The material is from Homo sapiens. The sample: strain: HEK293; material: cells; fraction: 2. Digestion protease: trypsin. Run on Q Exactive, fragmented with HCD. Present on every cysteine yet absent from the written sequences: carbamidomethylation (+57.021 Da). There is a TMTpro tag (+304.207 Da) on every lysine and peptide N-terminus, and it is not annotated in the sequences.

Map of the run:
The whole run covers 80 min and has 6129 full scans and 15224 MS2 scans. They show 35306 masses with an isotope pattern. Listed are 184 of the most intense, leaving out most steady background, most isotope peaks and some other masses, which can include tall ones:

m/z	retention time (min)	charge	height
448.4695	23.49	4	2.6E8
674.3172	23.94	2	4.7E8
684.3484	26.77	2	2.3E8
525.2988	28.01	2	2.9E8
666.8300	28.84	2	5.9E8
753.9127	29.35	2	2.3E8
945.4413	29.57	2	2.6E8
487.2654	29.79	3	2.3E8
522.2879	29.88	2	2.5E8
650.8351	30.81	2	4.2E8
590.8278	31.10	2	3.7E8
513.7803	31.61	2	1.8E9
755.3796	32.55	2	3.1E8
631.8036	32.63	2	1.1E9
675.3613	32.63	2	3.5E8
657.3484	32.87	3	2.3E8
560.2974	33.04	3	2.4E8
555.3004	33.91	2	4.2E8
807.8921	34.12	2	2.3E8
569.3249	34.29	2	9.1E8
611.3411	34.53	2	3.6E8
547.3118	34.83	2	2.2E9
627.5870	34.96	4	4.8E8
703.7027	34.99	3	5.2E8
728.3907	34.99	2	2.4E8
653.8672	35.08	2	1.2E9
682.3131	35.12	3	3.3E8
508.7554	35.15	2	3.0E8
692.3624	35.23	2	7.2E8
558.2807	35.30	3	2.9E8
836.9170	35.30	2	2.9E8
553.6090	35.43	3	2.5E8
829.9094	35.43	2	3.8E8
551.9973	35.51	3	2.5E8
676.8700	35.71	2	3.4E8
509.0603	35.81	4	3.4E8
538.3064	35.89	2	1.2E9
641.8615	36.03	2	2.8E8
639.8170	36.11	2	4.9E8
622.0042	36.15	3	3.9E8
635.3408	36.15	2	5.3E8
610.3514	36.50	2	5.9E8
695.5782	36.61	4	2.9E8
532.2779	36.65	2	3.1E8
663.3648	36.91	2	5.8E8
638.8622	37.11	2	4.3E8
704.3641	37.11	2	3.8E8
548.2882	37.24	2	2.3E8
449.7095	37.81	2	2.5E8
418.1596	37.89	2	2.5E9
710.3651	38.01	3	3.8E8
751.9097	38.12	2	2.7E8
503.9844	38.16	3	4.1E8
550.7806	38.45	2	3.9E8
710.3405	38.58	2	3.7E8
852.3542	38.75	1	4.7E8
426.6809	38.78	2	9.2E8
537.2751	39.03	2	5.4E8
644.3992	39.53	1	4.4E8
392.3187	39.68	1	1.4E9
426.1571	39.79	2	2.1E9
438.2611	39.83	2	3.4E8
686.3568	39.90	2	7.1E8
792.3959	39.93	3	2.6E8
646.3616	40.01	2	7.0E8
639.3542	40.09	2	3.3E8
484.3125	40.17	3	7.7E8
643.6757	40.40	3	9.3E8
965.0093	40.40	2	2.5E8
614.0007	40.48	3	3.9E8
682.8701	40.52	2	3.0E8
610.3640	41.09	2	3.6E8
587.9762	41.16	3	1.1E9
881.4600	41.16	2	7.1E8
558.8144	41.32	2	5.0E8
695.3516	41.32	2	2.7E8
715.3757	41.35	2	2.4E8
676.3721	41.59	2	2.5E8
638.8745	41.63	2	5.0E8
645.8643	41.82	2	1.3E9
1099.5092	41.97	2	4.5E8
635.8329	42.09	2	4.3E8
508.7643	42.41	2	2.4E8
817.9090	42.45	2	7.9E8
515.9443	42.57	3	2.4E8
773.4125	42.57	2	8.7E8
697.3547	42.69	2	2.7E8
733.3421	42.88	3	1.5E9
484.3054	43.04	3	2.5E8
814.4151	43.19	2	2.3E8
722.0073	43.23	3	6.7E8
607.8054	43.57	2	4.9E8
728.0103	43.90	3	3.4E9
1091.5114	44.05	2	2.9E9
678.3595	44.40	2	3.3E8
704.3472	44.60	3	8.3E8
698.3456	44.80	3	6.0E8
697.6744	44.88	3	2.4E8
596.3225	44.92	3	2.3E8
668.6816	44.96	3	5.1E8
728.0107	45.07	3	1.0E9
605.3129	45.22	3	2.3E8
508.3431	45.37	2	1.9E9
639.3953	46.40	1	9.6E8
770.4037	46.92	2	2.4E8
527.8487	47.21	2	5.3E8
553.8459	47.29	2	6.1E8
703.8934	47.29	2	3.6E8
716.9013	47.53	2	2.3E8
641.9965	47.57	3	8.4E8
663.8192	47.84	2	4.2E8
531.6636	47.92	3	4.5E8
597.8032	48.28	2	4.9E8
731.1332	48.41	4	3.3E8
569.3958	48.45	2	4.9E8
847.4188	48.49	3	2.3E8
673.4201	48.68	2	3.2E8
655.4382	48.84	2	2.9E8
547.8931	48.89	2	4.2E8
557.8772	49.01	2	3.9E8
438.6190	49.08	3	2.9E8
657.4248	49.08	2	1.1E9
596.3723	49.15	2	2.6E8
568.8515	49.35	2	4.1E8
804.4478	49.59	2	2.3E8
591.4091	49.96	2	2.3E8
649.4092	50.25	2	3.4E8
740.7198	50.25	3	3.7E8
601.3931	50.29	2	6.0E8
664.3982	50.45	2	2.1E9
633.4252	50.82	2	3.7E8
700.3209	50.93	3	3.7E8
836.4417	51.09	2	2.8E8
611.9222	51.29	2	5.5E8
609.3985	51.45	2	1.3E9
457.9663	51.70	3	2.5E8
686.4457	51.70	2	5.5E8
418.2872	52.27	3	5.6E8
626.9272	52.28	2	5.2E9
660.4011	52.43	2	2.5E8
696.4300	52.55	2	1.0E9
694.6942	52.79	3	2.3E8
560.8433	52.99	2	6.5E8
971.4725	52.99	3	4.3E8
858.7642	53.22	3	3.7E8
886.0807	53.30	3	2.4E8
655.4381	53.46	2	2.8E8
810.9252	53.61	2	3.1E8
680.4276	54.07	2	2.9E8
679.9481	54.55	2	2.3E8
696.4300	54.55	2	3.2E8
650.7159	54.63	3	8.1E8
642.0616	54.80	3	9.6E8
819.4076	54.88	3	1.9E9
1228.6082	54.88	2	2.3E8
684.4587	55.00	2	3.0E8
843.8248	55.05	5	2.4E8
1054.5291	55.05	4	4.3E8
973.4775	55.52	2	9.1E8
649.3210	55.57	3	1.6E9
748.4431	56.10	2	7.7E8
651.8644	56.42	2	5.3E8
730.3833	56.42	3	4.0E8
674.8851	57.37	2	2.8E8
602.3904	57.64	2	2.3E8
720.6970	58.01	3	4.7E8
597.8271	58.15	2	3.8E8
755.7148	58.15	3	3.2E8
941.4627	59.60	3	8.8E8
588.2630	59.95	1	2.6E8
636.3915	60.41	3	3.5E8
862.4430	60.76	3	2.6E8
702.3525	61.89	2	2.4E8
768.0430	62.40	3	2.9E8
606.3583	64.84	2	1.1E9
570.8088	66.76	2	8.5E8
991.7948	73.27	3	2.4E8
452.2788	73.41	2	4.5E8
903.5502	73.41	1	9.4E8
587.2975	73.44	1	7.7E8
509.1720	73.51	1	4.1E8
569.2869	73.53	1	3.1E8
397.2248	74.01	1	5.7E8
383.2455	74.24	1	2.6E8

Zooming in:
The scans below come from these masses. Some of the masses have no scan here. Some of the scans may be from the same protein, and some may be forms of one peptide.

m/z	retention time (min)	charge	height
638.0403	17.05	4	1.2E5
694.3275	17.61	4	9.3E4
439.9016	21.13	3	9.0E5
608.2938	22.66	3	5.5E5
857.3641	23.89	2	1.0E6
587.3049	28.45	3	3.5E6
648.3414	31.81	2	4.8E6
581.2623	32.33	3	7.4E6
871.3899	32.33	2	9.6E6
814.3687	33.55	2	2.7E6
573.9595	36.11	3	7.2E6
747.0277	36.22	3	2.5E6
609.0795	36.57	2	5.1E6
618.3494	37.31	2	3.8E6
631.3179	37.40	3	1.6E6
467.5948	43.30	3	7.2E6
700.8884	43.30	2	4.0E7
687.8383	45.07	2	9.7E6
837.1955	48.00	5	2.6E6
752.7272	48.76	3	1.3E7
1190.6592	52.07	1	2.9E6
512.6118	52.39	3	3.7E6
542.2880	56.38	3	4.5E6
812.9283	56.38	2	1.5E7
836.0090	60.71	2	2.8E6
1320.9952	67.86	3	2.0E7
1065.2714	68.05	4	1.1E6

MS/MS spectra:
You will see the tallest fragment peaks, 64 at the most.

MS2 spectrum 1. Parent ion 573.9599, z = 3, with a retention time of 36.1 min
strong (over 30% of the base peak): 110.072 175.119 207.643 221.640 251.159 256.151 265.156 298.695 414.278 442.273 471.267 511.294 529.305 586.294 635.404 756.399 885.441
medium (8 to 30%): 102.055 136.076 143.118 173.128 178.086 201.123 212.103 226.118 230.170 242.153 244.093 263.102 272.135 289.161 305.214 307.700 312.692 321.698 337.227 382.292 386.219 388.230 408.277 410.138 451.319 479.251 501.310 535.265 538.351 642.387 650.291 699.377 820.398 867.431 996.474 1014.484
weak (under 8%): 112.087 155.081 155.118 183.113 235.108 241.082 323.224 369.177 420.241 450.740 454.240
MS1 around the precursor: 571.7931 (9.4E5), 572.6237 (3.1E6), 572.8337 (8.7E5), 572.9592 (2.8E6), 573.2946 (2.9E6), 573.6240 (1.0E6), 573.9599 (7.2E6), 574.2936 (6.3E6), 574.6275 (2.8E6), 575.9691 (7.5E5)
Best hit: HSLEEGLDM[Oxidation]VNR - very high, 99%
From: PABIR family member 2 (PABIR2, Q7Z309)
Interpreted peaks:
ion	m/z
E immonium	102.055
H immonium	110.072
R-NH3 immonium	112.087
int(SL-CO)	173.128
y1	175.119
int(SL-H2O)	183.113
int(SL)	201.123
b1++	221.640
b2-H2O++	256.151
b2++	265.156
y2-NH3	272.135
y2	289.161
intact tag	305.214
b3-H2O++	312.692
b3++	321.698
b4++	386.219
y3	388.230
a1	414.278
b1	442.273
b5++	450.740
y4-CH4SO	471.267
b6++	479.251
a2	501.310
b2-H2O	511.294
b2	529.305
y4	535.265
y5-CH4SO	586.294
b3	642.387
y5	650.291
y6-CH4SO	699.377
y7-CH4SO	756.399
y7	820.398
y8-CH4SO	885.441
y9-CH4SO	1014.484

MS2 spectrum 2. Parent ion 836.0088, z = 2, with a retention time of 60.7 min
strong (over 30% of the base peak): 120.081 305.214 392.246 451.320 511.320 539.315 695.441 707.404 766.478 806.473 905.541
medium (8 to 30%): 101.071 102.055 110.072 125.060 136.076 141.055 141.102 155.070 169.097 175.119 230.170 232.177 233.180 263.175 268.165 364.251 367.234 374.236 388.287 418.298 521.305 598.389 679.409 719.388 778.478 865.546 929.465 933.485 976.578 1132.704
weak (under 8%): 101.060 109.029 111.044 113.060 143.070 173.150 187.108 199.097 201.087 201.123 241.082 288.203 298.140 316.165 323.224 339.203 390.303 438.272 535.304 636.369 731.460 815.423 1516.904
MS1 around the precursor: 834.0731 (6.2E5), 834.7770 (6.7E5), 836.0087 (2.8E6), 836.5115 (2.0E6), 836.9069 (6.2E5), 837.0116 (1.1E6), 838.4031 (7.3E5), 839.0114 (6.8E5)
Best hit: SFPAVVAPFK - very high, 99%
From: Glycine--tRNA ligase (GARS1, P41250)
Interpreted peaks:
ion	m/z
F immonium	120.081
int(PA-CO)	141.102
int(PA)	169.097
int(PAV)	268.165
intact tag	305.214
int(FPA)	316.165
a1	364.251
int(PAVV)	367.234
b1	392.246
int(PAVVA)	438.272
y1	451.320
a2	511.320
b2-H2O	521.305
b2	539.315
y2	598.389
b3	636.369
a4	679.409
y3	695.441
b4	707.404
y4	766.478
a5	778.478
b5	806.473
y5	865.546
b6	905.541
b7	976.578
y8	1132.704

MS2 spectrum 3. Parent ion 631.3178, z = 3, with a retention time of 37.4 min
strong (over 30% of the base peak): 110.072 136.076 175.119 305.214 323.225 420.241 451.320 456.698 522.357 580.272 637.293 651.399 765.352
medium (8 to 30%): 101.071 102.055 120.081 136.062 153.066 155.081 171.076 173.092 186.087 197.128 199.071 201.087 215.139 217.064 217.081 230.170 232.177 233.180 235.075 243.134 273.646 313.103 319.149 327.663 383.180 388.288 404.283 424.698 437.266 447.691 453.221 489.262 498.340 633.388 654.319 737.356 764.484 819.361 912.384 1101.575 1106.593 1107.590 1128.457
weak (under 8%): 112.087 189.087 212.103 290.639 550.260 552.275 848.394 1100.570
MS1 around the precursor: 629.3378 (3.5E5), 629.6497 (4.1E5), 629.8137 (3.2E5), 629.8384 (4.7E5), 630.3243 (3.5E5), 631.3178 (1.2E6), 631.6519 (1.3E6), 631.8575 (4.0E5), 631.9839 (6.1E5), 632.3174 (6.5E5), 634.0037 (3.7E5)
Best hit: NCGEM[Oxidation]SEIEAK - very high, 99%
From: Talin-2 (TLN2, Q9Y4G6)
Interpreted peaks:
ion	m/z
E immonium	102.055
intact tag	305.214
y1	451.320
y2	522.357
y3-H2O	633.388
y3	651.399
a4	737.356
y4	764.484
b4	765.352
b5-CH4SO	848.394
b5	912.384
b7	1128.457

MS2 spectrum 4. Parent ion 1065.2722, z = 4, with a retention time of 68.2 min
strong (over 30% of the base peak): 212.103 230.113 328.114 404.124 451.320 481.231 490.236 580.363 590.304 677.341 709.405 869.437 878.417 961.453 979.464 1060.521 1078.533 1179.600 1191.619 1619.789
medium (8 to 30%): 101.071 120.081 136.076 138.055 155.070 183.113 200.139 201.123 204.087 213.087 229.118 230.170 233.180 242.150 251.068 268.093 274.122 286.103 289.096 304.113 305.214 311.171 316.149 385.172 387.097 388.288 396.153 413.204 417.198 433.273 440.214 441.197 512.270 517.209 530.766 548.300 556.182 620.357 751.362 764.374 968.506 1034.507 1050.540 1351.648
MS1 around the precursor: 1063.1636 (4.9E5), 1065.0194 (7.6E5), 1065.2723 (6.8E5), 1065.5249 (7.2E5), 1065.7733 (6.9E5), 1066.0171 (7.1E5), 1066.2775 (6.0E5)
Best hit: QDESNTVICQDSTVTSDLLQVPDDLPNVCEEK at M+1 - very high, 98%
From: Telomere-associated protein RIF1 (RIF1, Q5UIP0)
Interpreted peaks:
ion	m/z
Q immonium	101.071
int(TV-H2O)	183.113
int(TV)	201.123
int(PN)	212.103
int(PD)	213.087
int(DL)	229.118
int(LQ)	242.150
int(IC)	274.122
int(DST-H2O)	286.103
int(CQ)	289.096
int(DST)	304.113
intact tag	305.214
int(PNV)	311.171
int(SDL)	316.149
int(PDD)	328.114
int(CQD)	404.124
int(TSDL)	417.198
b1	433.273
int(QVPD)	440.214
int(PDDL)	441.197
y1	451.320
int(ICQD)	517.209
b2	548.300
y2	580.363
y7++	590.304
b3	677.341
y3	709.405
b4	764.374
y4	869.437
b5	878.417
b6-H2O	961.453
y5	968.506
b6	979.464
a7	1050.540
precursor-H2O++++	1060.521
b7	1078.533
y7	1179.600
b8	1191.619
b9	1351.648
y11	1619.789

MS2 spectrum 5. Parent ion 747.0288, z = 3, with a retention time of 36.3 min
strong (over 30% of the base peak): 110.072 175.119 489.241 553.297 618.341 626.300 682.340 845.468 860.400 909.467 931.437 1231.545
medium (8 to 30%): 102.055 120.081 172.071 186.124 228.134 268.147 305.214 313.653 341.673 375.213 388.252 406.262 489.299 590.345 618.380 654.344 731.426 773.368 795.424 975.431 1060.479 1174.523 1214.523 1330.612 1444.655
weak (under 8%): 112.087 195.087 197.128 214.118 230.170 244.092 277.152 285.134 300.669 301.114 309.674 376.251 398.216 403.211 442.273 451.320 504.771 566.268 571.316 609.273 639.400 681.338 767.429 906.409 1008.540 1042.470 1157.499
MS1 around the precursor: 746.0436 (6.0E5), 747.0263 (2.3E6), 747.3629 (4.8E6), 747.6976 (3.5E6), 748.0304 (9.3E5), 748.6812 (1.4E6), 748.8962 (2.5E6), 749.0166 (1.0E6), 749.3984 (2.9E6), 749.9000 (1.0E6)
Best hit: TM[Oxidation]ELNVGNEASFHGQER - very high, 99%
From: Telomere-associated protein RIF1 (RIF1, Q5UIP0)
Interpreted peaks:
ion	m/z
E immonium	102.055
H immonium	110.072
R-NH3 immonium	112.087
F immonium	120.081
int(GN)	172.071
y1	175.119
int(NV-CO)	186.124
int(HG)	195.087
int(NV)	214.118
int(LN)	228.134
int(NE)	244.092
int(FH)	285.134
int(GNE)	301.114
intact tag	305.214
y5++	313.653
b1	406.262
y4	489.241
b2-CH4SO	489.299
b2	553.297
y5-NH3	609.273
b3-CH4SO	618.341
y5	626.300
a3	654.344
b3	682.340
b4-CH4SO	731.426
a4	767.429
y6	773.368
b4	795.424
b5-CH4SO	845.468
y7	860.400
b5	909.467
y8	931.437
b6	1008.540
y9-H2O	1042.470
y9	1060.479
y10-NH3	1157.499
y10	1174.523
y11-NH3	1214.523
y11	1231.545
y12	1330.612
y13	1444.655

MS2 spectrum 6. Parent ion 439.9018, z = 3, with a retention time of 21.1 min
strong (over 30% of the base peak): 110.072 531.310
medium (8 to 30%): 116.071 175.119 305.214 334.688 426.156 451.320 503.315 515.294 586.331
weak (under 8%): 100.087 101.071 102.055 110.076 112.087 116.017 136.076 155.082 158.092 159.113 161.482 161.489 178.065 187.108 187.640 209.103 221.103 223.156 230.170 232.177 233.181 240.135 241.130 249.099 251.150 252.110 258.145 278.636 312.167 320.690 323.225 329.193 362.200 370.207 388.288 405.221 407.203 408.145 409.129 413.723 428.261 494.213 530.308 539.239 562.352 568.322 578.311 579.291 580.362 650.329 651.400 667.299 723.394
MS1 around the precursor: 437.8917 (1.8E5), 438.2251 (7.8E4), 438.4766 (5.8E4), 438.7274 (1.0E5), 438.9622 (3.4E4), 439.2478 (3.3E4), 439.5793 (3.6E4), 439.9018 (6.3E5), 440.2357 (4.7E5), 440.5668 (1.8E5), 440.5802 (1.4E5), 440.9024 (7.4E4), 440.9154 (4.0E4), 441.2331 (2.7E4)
Best hit: PEHASVAM[Oxidation]R - high, 95%
From: RNA-binding protein 3 (RBM3, P98179)
Interpreted peaks:
ion	m/z
E immonium	102.055
H immonium	110.072
R-NH3 immonium	112.087
y1-NH3	158.092
int(SV-CO)	159.113
y1	175.119
int(SV)	187.108
int(HA)	209.103
int(ASV-H2O)	240.135
int(ASV)	258.145
intact tag	305.214
y3-CH4SO	329.193
b3++	334.688
b4++	370.207
b5++	413.723
y4-CH4SO	428.261
a2	503.315
y5-CH4SO	515.294
b2	531.310
y5	579.291
y6-CH4SO	586.331
y6	650.329
y7-CH4SO	723.394

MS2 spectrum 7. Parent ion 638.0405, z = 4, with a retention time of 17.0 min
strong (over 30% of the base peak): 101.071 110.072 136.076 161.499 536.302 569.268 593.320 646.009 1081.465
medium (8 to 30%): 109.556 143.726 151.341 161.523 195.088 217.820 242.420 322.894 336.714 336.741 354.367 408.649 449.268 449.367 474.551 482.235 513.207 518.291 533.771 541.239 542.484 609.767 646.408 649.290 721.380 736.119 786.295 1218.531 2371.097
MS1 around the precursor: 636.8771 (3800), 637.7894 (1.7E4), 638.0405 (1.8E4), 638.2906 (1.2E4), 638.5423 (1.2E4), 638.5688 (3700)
Best hit: SGSGQSSGYSQHGSGSSHSSGYR at M+1 - high, 90%
From: Hornerin (HRNR, Q86YZ3), a common contaminant
Interpreted peaks:
ion	m/z
Q immonium	101.071
H immonium	110.072
Y immonium	136.076
int(HG)	195.088
b2	449.268
y4	482.235
b3-H2O	518.291
b3	536.302
y11++	541.239
y5	569.268
b4	593.320
y12++	609.767
b5	721.380
y11	1081.465
y12	1218.531

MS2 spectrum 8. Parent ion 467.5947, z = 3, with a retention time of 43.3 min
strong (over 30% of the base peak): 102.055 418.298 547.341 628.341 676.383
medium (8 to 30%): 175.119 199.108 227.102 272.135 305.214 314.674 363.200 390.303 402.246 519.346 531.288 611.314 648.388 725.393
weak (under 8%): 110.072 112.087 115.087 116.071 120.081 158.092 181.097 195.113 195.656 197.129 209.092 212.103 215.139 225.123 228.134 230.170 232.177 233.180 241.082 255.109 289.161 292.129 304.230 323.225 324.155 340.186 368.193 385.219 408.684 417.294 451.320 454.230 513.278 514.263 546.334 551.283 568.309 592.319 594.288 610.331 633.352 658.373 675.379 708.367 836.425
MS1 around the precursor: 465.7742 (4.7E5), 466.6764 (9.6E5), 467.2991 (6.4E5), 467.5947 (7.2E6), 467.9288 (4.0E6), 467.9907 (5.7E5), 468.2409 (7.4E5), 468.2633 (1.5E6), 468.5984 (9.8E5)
Best hit: LEEPPELNR - very high, 99%
From: Interferon regulatory factor 2-binding protein 2 (IRF2BP2, Q7Z5L9)
Interpreted peaks:
ion	m/z
E immonium	102.055
R-NH3 immonium	112.087
y1-NH3	158.092
y1	175.119
int(PP)	195.113
int(EP-CO)	199.108
int(EP-H2O)	209.092
int(EP)	227.102
int(LN)	228.134
y2-NH3	272.135
y2	289.161
intact tag	305.214
y5++	314.674
int(EPP)	324.155
int(PEL)	340.186
y6++	363.200
y3-NH3	385.219
a1	390.303
y3	402.246
b1	418.298
int(PELN)	454.230
y4-H2O	513.278
y4-NH3	514.263
a2	519.346
y4	531.288
b2	547.341
int(PPELN)	551.283
y5-H2O	610.331
y5-NH3	611.314
y5	628.341
a3	648.388
b3-H2O	658.373
b3	676.383
y6-NH3	708.367
y6	725.393
y7-H2O	836.425

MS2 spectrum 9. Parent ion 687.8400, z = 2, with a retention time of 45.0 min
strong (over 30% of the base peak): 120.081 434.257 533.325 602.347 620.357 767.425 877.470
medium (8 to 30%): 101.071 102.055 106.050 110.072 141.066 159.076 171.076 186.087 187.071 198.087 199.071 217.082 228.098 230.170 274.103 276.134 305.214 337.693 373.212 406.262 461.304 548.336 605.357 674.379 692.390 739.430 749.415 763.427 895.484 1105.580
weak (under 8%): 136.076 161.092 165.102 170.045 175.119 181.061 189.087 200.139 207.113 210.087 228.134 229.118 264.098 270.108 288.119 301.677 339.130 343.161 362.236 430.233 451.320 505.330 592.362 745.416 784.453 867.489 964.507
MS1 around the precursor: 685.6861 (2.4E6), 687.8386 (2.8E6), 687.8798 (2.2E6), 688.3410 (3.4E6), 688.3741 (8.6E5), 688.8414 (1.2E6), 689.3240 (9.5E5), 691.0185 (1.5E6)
Best hit: EVSFQSTGES - very high, 99%
From: Complement component 1 Q subcomponent-binding protein, mitochondrial (C1QBP, Q07021)
Interpreted peaks:
ion	m/z
Q immonium	101.071
E immonium	102.055
y1	106.050
F immonium	120.081
int(TG-H2O)	141.066
int(TG)	159.076
int(ST-CO)	161.092
int(ST-H2O)	171.076
int(GE)	187.071
int(ST)	189.087
y2-H2O	217.082
int(TGE-H2O)	270.108
y3-H2O	274.103
int(FQ)	276.134
int(TGE)	288.119
intact tag	305.214
a1	406.262
b1	434.257
a2	505.330
b2	533.325
a3	592.362
b3-H2O	602.347
b3	620.357
a4	739.430
b4-H2O	749.415
b4	767.425
a5	867.489
b5-H2O	877.470
b5	895.484
b6-H2O	964.507

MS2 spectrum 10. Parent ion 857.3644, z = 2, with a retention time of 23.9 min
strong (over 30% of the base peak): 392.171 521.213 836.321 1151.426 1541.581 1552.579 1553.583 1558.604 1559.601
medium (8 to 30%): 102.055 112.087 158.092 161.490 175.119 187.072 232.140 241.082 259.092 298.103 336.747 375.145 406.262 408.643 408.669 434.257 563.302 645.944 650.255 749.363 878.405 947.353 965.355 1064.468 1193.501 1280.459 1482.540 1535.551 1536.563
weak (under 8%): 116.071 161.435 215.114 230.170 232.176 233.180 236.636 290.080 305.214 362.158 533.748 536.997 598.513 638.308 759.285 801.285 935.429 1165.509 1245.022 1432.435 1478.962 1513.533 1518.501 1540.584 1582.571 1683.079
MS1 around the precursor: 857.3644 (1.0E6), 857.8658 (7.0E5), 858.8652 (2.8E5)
Best hit: EEGEEGEEECGR - very high, 99%
From: Nestin (NES, P48681)
Interpreted peaks:
ion	m/z
E immonium	102.055
R-NH3 immonium	112.087
y1-NH3	158.092
y1	175.119
y2-NH3	215.114
y2	232.140
intact tag	305.214
y3-NH3	375.145
y3	392.171
a1	406.262
b1	434.257
y4	521.213
b2	563.302
y5	650.255
b4	749.363
y7	836.321
b5	878.405
b6	935.429
y8-H2O	947.353
y8	965.355
b7	1064.468
y10	1151.426
a8	1165.509
b8	1193.501
y11	1280.459

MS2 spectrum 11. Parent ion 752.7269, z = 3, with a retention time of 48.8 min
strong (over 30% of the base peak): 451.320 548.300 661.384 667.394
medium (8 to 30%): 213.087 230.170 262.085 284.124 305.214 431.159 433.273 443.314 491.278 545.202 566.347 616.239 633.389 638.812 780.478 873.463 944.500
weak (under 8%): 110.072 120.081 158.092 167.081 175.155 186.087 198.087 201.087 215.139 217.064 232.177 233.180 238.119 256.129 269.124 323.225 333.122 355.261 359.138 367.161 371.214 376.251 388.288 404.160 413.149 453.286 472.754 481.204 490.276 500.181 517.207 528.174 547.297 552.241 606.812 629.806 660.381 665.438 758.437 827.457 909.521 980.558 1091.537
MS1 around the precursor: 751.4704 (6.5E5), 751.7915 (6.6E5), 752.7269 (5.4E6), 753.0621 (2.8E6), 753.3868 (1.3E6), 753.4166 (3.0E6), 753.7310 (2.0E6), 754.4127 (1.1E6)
Best hit: QDLPN[Deamidated]AM[Oxidation]NAAEITDK - very high, 99%
From: ADP-ribosylation factor 1 (ARF1, P84077) (or a close relative)
Interpreted peaks:
ion	m/z
int(NA-CO)	158.092
int(NA)	186.087
int(AE)	201.087
int(PN[Deamidated])	213.087
int(IT)	215.139
int(M[Oxidation]N)	262.085
int(PN[Deamidated]A)	284.124
intact tag	305.214
int(AM[Oxidation]N)	333.122
int(AM[Oxidation]NA)	404.160
int(PN[Deamidated]AM[Oxidation])	431.159
b1	433.273
y1	451.320
int(PN[Deamidated]AM[Oxidation]N)	545.202
b2	548.300
y2	566.347
int(PN[Deamidated]AM[Oxidation]NA)	616.239
a3	633.389
b3	661.384
y3	667.394
b4	758.437
y4	780.478
b5	873.463
y5	909.521
b6	944.500
y6	980.558
b7	1091.537

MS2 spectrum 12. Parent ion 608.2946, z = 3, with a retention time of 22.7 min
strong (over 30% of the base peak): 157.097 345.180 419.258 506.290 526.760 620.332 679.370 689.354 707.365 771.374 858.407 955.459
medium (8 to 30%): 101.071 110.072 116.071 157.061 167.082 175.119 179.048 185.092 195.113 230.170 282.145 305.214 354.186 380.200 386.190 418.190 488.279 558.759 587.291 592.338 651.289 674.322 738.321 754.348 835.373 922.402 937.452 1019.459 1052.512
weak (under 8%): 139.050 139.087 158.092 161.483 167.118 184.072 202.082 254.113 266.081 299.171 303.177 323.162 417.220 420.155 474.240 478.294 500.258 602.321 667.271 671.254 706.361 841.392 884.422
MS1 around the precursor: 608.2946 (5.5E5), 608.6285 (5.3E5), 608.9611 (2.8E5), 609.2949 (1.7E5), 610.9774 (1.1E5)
Best hit: NSNSPPSPSSM[Oxidation]NQR - very high, 99%
From: Interferon regulatory factor 2-binding protein 2 (IRF2BP2, Q7Z5L9)
Interpreted peaks:
ion	m/z
Q immonium	101.071
int(SP-CO)	157.097
y1-NH3	158.092
int(SP-H2O)	167.082
int(PP-CO)	167.118
y1	175.119
int(SN-H2O)	184.072
int(SP)	185.092
int(PP)	195.113
int(SN)	202.082
int(SPP)	282.145
y2	303.177
intact tag	305.214
y7-CH4SO++	386.190
y3	417.220
y7++	418.190
b1	419.258
a2	478.294
b2-H2O	488.279
y4-CH4SO	500.258
b2	506.290
y10-CH4SO++	526.760
y10++	558.759
y5-CH4SO	587.291
a3	592.338
b3-H2O	602.321
b3	620.332
y5	651.289
y6-CH4SO	674.322
a4	679.370
b4-H2O	689.354
b4	707.365
y6	738.321
y7-CH4SO	771.374
y7	835.373
y8-CH4SO	858.407
y8	922.402
y9-CH4SO	955.459
y9	1019.459
y10-CH4SO	1052.512

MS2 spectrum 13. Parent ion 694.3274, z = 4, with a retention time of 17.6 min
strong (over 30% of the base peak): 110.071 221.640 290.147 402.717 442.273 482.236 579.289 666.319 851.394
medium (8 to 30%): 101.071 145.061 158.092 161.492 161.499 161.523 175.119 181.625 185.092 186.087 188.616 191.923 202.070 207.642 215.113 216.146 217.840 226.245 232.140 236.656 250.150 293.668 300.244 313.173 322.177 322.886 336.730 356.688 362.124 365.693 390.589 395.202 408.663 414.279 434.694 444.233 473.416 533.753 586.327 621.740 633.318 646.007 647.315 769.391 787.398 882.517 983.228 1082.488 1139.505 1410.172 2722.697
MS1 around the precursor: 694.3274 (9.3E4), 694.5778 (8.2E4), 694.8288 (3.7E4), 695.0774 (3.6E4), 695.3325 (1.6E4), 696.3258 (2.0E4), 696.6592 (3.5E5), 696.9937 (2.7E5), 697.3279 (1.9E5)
Best hit: HGSGSGQSPGHGQ[Deamidated]RGSGSGQSPSYGR - moderate, 80%; HGSGSGQ[Deamidated]SPGHGQRGSGSGQSPSYGR - very low, 5%
From: Hornerin (HRNR, Q86YZ3), a common contaminant
Interpreted peaks, assuming the first:
ion	m/z
Q immonium	101.071
H immonium	110.071
int(GS)	145.061
y1-NH3	158.092
y1	175.119
int(SP)	185.092
int(GQ)	186.087
y2-NH3	215.113
b1++	221.640
y2	232.140
b2++	250.150
y5++	290.147
b3++	293.668
b4-H2O++	313.173
b4++	322.177
b5-H2O++	356.688
b5++	365.693
y3	395.202
a1	414.279
b1	442.273
y4	482.236
y5	579.289
b3	586.327
b11++	647.315
y6	666.319
b6-H2O	769.391
b6	787.398
y8	851.394
y11	1082.488
y12	1139.505

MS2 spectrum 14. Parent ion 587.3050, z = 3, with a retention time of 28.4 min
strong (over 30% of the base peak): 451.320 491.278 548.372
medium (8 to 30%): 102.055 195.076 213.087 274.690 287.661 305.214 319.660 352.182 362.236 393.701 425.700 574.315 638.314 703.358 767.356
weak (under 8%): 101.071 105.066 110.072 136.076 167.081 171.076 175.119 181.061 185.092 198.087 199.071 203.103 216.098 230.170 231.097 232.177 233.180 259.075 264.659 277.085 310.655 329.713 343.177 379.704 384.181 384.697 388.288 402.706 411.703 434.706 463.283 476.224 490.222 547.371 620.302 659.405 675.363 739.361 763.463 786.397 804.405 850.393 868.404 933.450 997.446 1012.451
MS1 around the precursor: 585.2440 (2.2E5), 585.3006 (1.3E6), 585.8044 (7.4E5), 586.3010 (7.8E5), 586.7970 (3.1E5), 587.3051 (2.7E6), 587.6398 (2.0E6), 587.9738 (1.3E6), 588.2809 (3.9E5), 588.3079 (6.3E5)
Best hit: GEM[Oxidation]ETESQPK - very high, 99%
From: PABIR family member 2 (PABIR2, Q7Z309)
Interpreted peaks:
ion	m/z
Q immonium	101.071
E immonium	102.055
int(SQ-H2O)	198.087
int(ET-CO)	203.103
int(ET-H2O)	213.087
int(SQ)	216.098
int(ET)	231.097
int(EM[Oxidation]-H2O)	259.075
y2++	274.690
int(EM[Oxidation])	277.085
intact tag	305.214
b1	362.236
y1	451.320
a2	463.283
b2	491.278
y2	548.372
b3-CH4SO	574.315
b3-H2O	620.302
b3	638.314
y3-NH3	659.405
b4-CH4SO	703.358
a4	739.361
y4	763.463
b4	767.356
b5-CH4SO	804.405
b5-H2O	850.393
b5	868.404
b6-CH4SO	933.450
b6	997.446

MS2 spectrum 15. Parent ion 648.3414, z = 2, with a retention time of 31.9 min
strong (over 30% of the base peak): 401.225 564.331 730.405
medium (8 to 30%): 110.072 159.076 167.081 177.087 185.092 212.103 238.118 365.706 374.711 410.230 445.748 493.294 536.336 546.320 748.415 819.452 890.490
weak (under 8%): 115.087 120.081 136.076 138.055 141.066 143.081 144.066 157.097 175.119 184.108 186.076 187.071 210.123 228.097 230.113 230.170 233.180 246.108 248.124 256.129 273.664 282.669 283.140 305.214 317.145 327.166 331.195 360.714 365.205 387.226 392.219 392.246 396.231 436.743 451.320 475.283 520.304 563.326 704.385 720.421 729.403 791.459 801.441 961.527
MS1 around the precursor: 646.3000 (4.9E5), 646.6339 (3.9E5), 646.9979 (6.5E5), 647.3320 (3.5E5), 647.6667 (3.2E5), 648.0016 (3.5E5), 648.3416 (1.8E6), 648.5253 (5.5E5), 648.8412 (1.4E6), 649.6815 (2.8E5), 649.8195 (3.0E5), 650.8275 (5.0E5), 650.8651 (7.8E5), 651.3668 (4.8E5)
Best hit: STAPSAAASASA - very high, 99%
From: Transcription intermediary factor 1-beta (TRIM28, Q13263)
Interpreted peaks:
ion	m/z
int(AA-CO)	115.087
int(AA)	143.081
int(PS-CO)	157.097
y2-H2O	159.076
int(PS-H2O)	167.081
y2	177.087
int(PS)	185.092
int(SAS-H2O)	228.097
y3-H2O	230.113
int(APS-H2O)	238.118
int(SAS)	246.108
y3	248.124
int(APS)	256.129
intact tag	305.214
y4-H2O	317.145
int(APSA)	327.166
b1	392.246
b2-H2O	475.283
b2	493.294
a3	536.336
b3-H2O	546.320
b3	564.331
a5	720.421
b5-H2O	730.405
b5	748.415
a6	791.459
b6-H2O	801.441
b6	819.452
b7	890.490
b8	961.527

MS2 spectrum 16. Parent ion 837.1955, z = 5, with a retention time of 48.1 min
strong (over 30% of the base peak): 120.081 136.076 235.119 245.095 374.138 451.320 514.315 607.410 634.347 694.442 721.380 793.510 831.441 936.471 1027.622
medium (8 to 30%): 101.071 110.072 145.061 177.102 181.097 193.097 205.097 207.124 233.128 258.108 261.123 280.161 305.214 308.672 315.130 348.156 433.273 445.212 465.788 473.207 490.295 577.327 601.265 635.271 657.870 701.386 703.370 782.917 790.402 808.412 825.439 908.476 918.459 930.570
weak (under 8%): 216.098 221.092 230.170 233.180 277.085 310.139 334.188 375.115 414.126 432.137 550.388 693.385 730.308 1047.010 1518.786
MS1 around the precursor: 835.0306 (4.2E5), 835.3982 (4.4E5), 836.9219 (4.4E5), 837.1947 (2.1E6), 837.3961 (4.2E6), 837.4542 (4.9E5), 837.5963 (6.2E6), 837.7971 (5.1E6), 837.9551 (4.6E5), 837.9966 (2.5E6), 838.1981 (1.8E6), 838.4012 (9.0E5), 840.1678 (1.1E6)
Best hit: QGSGSSQPM[Oxidation]EVQEGYGFGSGDDPYSSAEPHVSGVK - very high, 99%
From: Transcription intermediary factor 1-beta (TRIM28, Q13263)
Interpreted peaks:
ion	m/z
Q immonium	101.071
H immonium	110.072
F immonium	120.081
Y immonium	136.076
int(GS)	145.061
int(GF-CO)	177.102
int(GY-CO)	193.097
int(GF)	205.097
int(PH-CO)	207.124
int(SQ)	216.098
int(GY)	221.092
int(PY-CO)	233.128
int(PH)	235.119
int(PM[Oxidation])	245.095
int(QE)	258.108
int(PY)	261.123
int(M[Oxidation]E)	277.085
intact tag	305.214
int(QEG)	315.130
int(PHV)	334.188
int(PYS)	348.156
int(PM[Oxidation]E)	374.138
int(SGDD)	375.115
b1	433.273
y1	451.320
y6++	465.788
int(PM[Oxidation]EV)	473.207
b2	490.295
y7++	514.315
y2	550.388
b3	577.327
int(PM[Oxidation]EVQ)	601.265
y3	607.410
b4	634.347
int(PYSSAE)	635.271
y10++	657.870
a5	693.385
y4	694.442
y11++	701.386
b5-H2O	703.370
b5	721.380
int(PM[Oxidation]EVQE)	730.308
y12++	782.917
b6-H2O	790.402
y5	793.510
b6	808.412
y13++	831.441
a7	908.476
b7-H2O	918.459
y6	930.570
b7	936.471
y7	1027.622
y18++	1047.010

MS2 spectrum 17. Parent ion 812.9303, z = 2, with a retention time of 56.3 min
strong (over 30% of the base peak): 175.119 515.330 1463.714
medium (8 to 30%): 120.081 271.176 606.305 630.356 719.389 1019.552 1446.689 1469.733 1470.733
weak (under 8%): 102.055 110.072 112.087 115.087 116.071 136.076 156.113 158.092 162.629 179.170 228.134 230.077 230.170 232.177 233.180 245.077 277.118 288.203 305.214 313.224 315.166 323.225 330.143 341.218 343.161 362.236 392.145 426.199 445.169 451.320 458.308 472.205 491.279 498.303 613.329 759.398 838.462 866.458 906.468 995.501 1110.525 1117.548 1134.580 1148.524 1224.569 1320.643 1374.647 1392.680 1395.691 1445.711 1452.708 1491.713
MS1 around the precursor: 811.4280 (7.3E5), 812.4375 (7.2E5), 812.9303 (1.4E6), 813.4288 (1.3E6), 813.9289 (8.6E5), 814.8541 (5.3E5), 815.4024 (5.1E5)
Best hit: GEDLFEDGGIIR - very high, 99%
From: Peptidyl-prolyl cis-trans isomerase FKBP5 (FKBP5, Q13451)
Interpreted peaks:
ion	m/z
E immonium	102.055
R-NH3 immonium	112.087
F immonium	120.081
y1-NH3	158.092
y1	175.119
int(GGI)	228.134
int(DGG)	230.077
int(ED)	245.077
y2-NH3	271.176
int(FE)	277.118
y2	288.203
intact tag	305.214
int(GGII)	341.218
int(DGGI)	343.161
b1	362.236
int(FED)	392.145
y4	458.308
b2	491.279
y5-NH3	498.303
y5	515.330
b3	606.305
y6-NH3	613.329
y6	630.356
b4	719.389
y7	759.398
a5	838.462
b5	866.458
y8	906.468
b6	995.501
y9	1019.552
b7	1110.525
y10-NH3	1117.548
y10	1134.580
b9	1224.569

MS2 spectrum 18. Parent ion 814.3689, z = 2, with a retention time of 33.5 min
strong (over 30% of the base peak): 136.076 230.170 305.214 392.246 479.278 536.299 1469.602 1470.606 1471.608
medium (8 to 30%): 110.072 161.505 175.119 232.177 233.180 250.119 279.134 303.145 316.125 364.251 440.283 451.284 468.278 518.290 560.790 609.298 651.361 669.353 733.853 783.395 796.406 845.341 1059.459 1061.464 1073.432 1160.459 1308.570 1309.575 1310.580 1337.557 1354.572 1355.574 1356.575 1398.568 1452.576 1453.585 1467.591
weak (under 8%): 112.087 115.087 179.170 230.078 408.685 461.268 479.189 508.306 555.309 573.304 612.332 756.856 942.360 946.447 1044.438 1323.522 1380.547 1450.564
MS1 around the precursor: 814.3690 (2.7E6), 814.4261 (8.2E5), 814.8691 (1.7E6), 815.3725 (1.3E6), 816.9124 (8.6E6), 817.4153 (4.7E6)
Best hit: YSGGNYRDNYD - high, 90%
From: RNA-binding protein 3 (RBM3, P98179)
Interpreted peaks:
ion	m/z
R-NH3 immonium	112.087
Y immonium	136.076
intact tag	305.214
a1	440.283
b1	468.278
b2	555.309
b8++	609.298
b3	612.332
b4	669.353
b5	783.395
y6	845.341
y7-NH3	942.360
y9	1073.432
y10	1160.459

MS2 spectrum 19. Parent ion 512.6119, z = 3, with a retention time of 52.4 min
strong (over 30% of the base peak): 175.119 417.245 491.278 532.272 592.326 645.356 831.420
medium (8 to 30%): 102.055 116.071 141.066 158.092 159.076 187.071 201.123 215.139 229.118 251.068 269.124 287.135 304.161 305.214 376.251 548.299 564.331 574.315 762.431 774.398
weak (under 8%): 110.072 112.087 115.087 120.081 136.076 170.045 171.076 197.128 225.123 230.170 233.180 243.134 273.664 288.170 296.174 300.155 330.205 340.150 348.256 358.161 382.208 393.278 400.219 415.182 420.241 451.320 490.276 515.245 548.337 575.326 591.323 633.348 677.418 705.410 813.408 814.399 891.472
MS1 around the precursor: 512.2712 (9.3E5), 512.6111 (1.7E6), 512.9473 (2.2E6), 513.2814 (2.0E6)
Best hit: ADTLGELDLER - very high, 99%
From: Acyl-coenzyme A thioesterase 1 (ACOT1, Q86TX2) (or a close relative)
Interpreted peaks:
ion	m/z
E immonium	102.055
R-NH3 immonium	112.087
y1-NH3	158.092
int(GE-CO)	159.076
y1	175.119
int(GE)	187.071
int(TL-H2O)	197.128
int(LD-CO)	201.123
int(TL)	215.139
int(EL-H2O)	225.123
int(LD)	229.118
int(EL)	243.134
y2-NH3	287.135
int(LGE)	300.155
y2	304.161
intact tag	305.214
int(ELD-H2O)	340.150
a1	348.256
int(ELD)	358.161
b1	376.251
y3-NH3	400.219
int(GELD)	415.182
y3	417.245
b2	491.278
y4-NH3	515.245
y4	532.272
a3	564.331
b3-H2O	574.315
b3	592.326
y5	645.356
a4	677.418
b4	705.410
b5	762.431
y6	774.398
y7-H2O	813.408
y7-NH3	814.399
y7	831.420
b6	891.472

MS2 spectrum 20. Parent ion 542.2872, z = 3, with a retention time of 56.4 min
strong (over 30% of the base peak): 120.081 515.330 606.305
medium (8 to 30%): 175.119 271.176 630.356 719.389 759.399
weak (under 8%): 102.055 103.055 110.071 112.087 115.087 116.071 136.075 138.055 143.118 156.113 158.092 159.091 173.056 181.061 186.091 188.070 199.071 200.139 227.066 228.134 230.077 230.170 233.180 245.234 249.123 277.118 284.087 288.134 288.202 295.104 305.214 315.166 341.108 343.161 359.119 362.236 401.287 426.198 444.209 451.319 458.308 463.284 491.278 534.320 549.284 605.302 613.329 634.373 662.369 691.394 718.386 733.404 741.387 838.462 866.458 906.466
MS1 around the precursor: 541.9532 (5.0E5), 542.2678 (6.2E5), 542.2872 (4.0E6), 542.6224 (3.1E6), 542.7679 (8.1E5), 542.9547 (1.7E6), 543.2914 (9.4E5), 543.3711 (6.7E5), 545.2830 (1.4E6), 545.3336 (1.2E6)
The same neutral mass as scan 17, in a different charge state and at about the same time. Shared peaks include that scan's b5, y1, y2, y4, y5, y6, y7 and y8.
Best hit: GEDLFEDGGIIR - very high, 99%
From: Peptidyl-prolyl cis-trans isomerase FKBP5 (FKBP5, Q13451)
Interpreted peaks:
ion	m/z
E immonium	102.055
R-NH3 immonium	112.087
F immonium	120.081
y1-NH3	158.092
int(DG)	173.056
y1	175.119
int(GGI)	228.134
int(DGG)	230.077
int(FE-CO)	249.123
y2-NH3	271.176
int(FE)	277.118
y2	288.202
intact tag	305.214
int(DGGI)	343.161
int(EDGG)	359.119
b1	362.236
y3	401.287
y4	458.308
a2	463.284
b2	491.278
y5	515.330
b3	606.305
y6-NH3	613.329
y6	630.356
a4	691.394
b4	719.389
y7-H2O	741.387
y7	759.399
a5	838.462
b5	866.458
y8	906.466

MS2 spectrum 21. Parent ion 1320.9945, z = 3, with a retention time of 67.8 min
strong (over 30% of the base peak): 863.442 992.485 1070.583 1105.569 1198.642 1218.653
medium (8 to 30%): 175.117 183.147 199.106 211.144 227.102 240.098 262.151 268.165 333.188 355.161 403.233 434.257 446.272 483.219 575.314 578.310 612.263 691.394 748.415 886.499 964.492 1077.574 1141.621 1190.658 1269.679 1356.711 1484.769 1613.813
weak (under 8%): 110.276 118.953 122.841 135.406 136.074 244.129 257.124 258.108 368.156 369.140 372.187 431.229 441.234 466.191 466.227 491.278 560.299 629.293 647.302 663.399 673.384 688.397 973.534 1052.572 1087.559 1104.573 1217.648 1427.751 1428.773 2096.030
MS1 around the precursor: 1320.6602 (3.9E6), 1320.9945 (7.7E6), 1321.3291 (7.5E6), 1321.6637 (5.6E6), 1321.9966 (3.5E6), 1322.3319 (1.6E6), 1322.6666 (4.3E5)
Best hit: no peptide assigned

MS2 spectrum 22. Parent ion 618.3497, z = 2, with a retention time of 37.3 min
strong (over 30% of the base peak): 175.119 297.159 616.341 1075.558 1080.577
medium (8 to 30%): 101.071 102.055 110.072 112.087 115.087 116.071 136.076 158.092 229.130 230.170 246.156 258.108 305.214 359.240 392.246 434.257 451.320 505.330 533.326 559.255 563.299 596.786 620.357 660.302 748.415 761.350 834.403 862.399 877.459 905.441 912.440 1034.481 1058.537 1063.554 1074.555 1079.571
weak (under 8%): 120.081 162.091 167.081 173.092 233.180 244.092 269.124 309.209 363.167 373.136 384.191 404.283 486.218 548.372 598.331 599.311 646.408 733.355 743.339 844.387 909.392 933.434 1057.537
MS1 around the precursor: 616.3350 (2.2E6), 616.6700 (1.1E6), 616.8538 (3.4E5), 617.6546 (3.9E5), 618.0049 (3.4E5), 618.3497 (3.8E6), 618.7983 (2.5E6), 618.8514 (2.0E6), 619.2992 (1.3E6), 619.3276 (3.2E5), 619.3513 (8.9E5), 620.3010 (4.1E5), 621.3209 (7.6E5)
Best hit: SLDQEIAR - very high, 99%
From: Nestin (NES, P48681)
Interpreted peaks:
ion	m/z
Q immonium	101.071
E immonium	102.055
R-NH3 immonium	112.087
y1-NH3	158.092
y1	175.119
y2-NH3	229.130
y2	246.156
intact tag	305.214
y3	359.240
int(DQE)	373.136
b1	392.246
int(LDQE)	486.218
b2	505.330
y5-H2O	598.331
y5-NH3	599.311
y5	616.341
b3	620.357
b4	748.415
b5	877.459

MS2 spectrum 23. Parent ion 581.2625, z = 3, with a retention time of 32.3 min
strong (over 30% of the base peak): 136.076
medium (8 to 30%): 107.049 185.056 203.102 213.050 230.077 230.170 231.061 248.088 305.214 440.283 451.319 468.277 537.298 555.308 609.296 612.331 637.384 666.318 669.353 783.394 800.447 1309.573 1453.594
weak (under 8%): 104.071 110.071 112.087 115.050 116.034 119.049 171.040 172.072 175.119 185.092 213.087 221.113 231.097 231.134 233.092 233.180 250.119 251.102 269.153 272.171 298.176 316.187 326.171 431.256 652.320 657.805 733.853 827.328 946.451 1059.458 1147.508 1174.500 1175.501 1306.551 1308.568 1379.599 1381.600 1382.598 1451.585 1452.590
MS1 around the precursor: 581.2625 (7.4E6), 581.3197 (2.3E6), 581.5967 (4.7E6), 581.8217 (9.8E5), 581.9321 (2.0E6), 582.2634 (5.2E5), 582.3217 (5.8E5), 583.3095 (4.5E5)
Compared with scan 18, the neutral mass is about 114.04 Da heavier. Recurring here: scan 18's b1, b2, b3, b4, b5 and b8++.
Best hit: YSGGNYRDNYDN - very high, 99%
From: RNA-binding protein 3 (RBM3, P98179)
Interpreted peaks:
ion	m/z
R-NH3 immonium	112.087
y1-H2O	115.050
y1-NH3	116.034
Y immonium	136.076
int(GN)	172.072
y2-H2O	230.077
y2-NH3	231.061
y2	248.088
intact tag	305.214
a1	440.283
b1	468.277
b2-H2O	537.298
b2	555.308
b8++	609.296
b3	612.331
b9-NH3++	657.805
b9++	666.318
b4	669.353
b5	783.394
b6	946.451

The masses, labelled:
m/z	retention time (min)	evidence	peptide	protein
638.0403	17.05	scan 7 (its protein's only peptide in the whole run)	SGSGQSSGYSQHGSGSSHSSGYR at M+1	HRNR, a contaminant (rests on one peptide)
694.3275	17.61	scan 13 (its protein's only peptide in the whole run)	HGSGSGQSPGHGQ[Deamidated]RGSGSGQSPSYGR (uncertain)	HRNR, a contaminant (rests on one peptide)
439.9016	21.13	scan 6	PEHASVAM[Oxidation]R	RBM3
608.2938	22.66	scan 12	NSNSPPSPSSM[Oxidation]NQR	IRF2BP2
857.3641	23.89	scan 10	EEGEEGEEECGR	NES
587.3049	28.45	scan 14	GEM[Oxidation]ETESQPK	PABIR2
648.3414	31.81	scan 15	STAPSAAASASA	TRIM28
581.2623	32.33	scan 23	YSGGNYRDNYDN	RBM3
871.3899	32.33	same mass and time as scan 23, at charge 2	YSGGNYRDNYDN	RBM3
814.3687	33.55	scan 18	YSGGNYRDNYD	RBM3
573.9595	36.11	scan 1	HSLEEGLDM[Oxidation]VNR	PABIR2
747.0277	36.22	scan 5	TM[Oxidation]ELNVGNEASFHGQER	RIF1
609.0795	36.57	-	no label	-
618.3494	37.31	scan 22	SLDQEIAR	NES
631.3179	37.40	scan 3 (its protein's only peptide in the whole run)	NCGEM[Oxidation]SEIEAK	TLN2 (rests on one peptide)
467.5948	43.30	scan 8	LEEPPELNR	IRF2BP2
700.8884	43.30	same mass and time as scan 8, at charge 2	LEEPPELNR	IRF2BP2
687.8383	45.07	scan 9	EVSFQSTGES	C1QBP
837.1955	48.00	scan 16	QGSGSSQPM[Oxidation]EVQEGYGFGSGDDPYSSAEPHVSGVK	TRIM28
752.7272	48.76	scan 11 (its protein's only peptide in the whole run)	QDLPN[Deamidated]AM[Oxidation]NAAEITDK	ARF1 (or a close relative) (rests on one peptide)
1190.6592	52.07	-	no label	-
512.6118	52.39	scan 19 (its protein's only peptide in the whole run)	ADTLGELDLER	ACOT1 (or a close relative) (rests on one peptide)
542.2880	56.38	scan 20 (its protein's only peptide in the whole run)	GEDLFEDGGIIR	FKBP5 (rests on one peptide)
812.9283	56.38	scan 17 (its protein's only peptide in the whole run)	GEDLFEDGGIIR	FKBP5 (rests on one peptide)
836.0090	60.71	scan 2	SFPAVVAPFK	GARS1
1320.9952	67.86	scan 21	no label	-
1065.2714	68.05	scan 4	QDESNTVICQDSTVTSDLLQVPDDLPNVCEEK at M+1	RIF1

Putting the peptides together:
- Scans 1 and 14: 2 peptides of PABIR family member 2 (PABIR2, Q7Z309). These scans cover residues 57-68 and 168-177 of its 247 residues.
- Scans 4 and 5: 2 peptides of Telomere-associated protein RIF1 (RIF1, Q5UIP0). These scans cover residues 1622-1653 and 1916-1932 of its 2472 residues.
- Scans 6, 18 and 23: 3 peptides of RNA-binding protein 3 (RBM3, P98179). These scans cover residues 57-65 and 146-157 of its 157 residues.
- Scans 7 and 13: 2 peptides of Hornerin (HRNR, Q86YZ3), a common contaminant. These scans cover residues 705-727 and 883-908 of its 2850 residues.
- Scans 8 and 12: 2 peptides of Interferon regulatory factor 2-binding protein 2 (IRF2BP2, Q7Z5L9). These scans cover residues 165-173 and 454-467 of its 587 residues.
- Scans 10 and 22: 2 peptides of Nestin (NES, P48681). These scans cover residues 790-797 and 1350-1361 of its 1621 residues.
- Scans 15 and 16: 2 peptides of Transcription intermediary factor 1-beta (TRIM28, Q13263). These scans cover residues 33-44 and 435-469 of its 835 residues.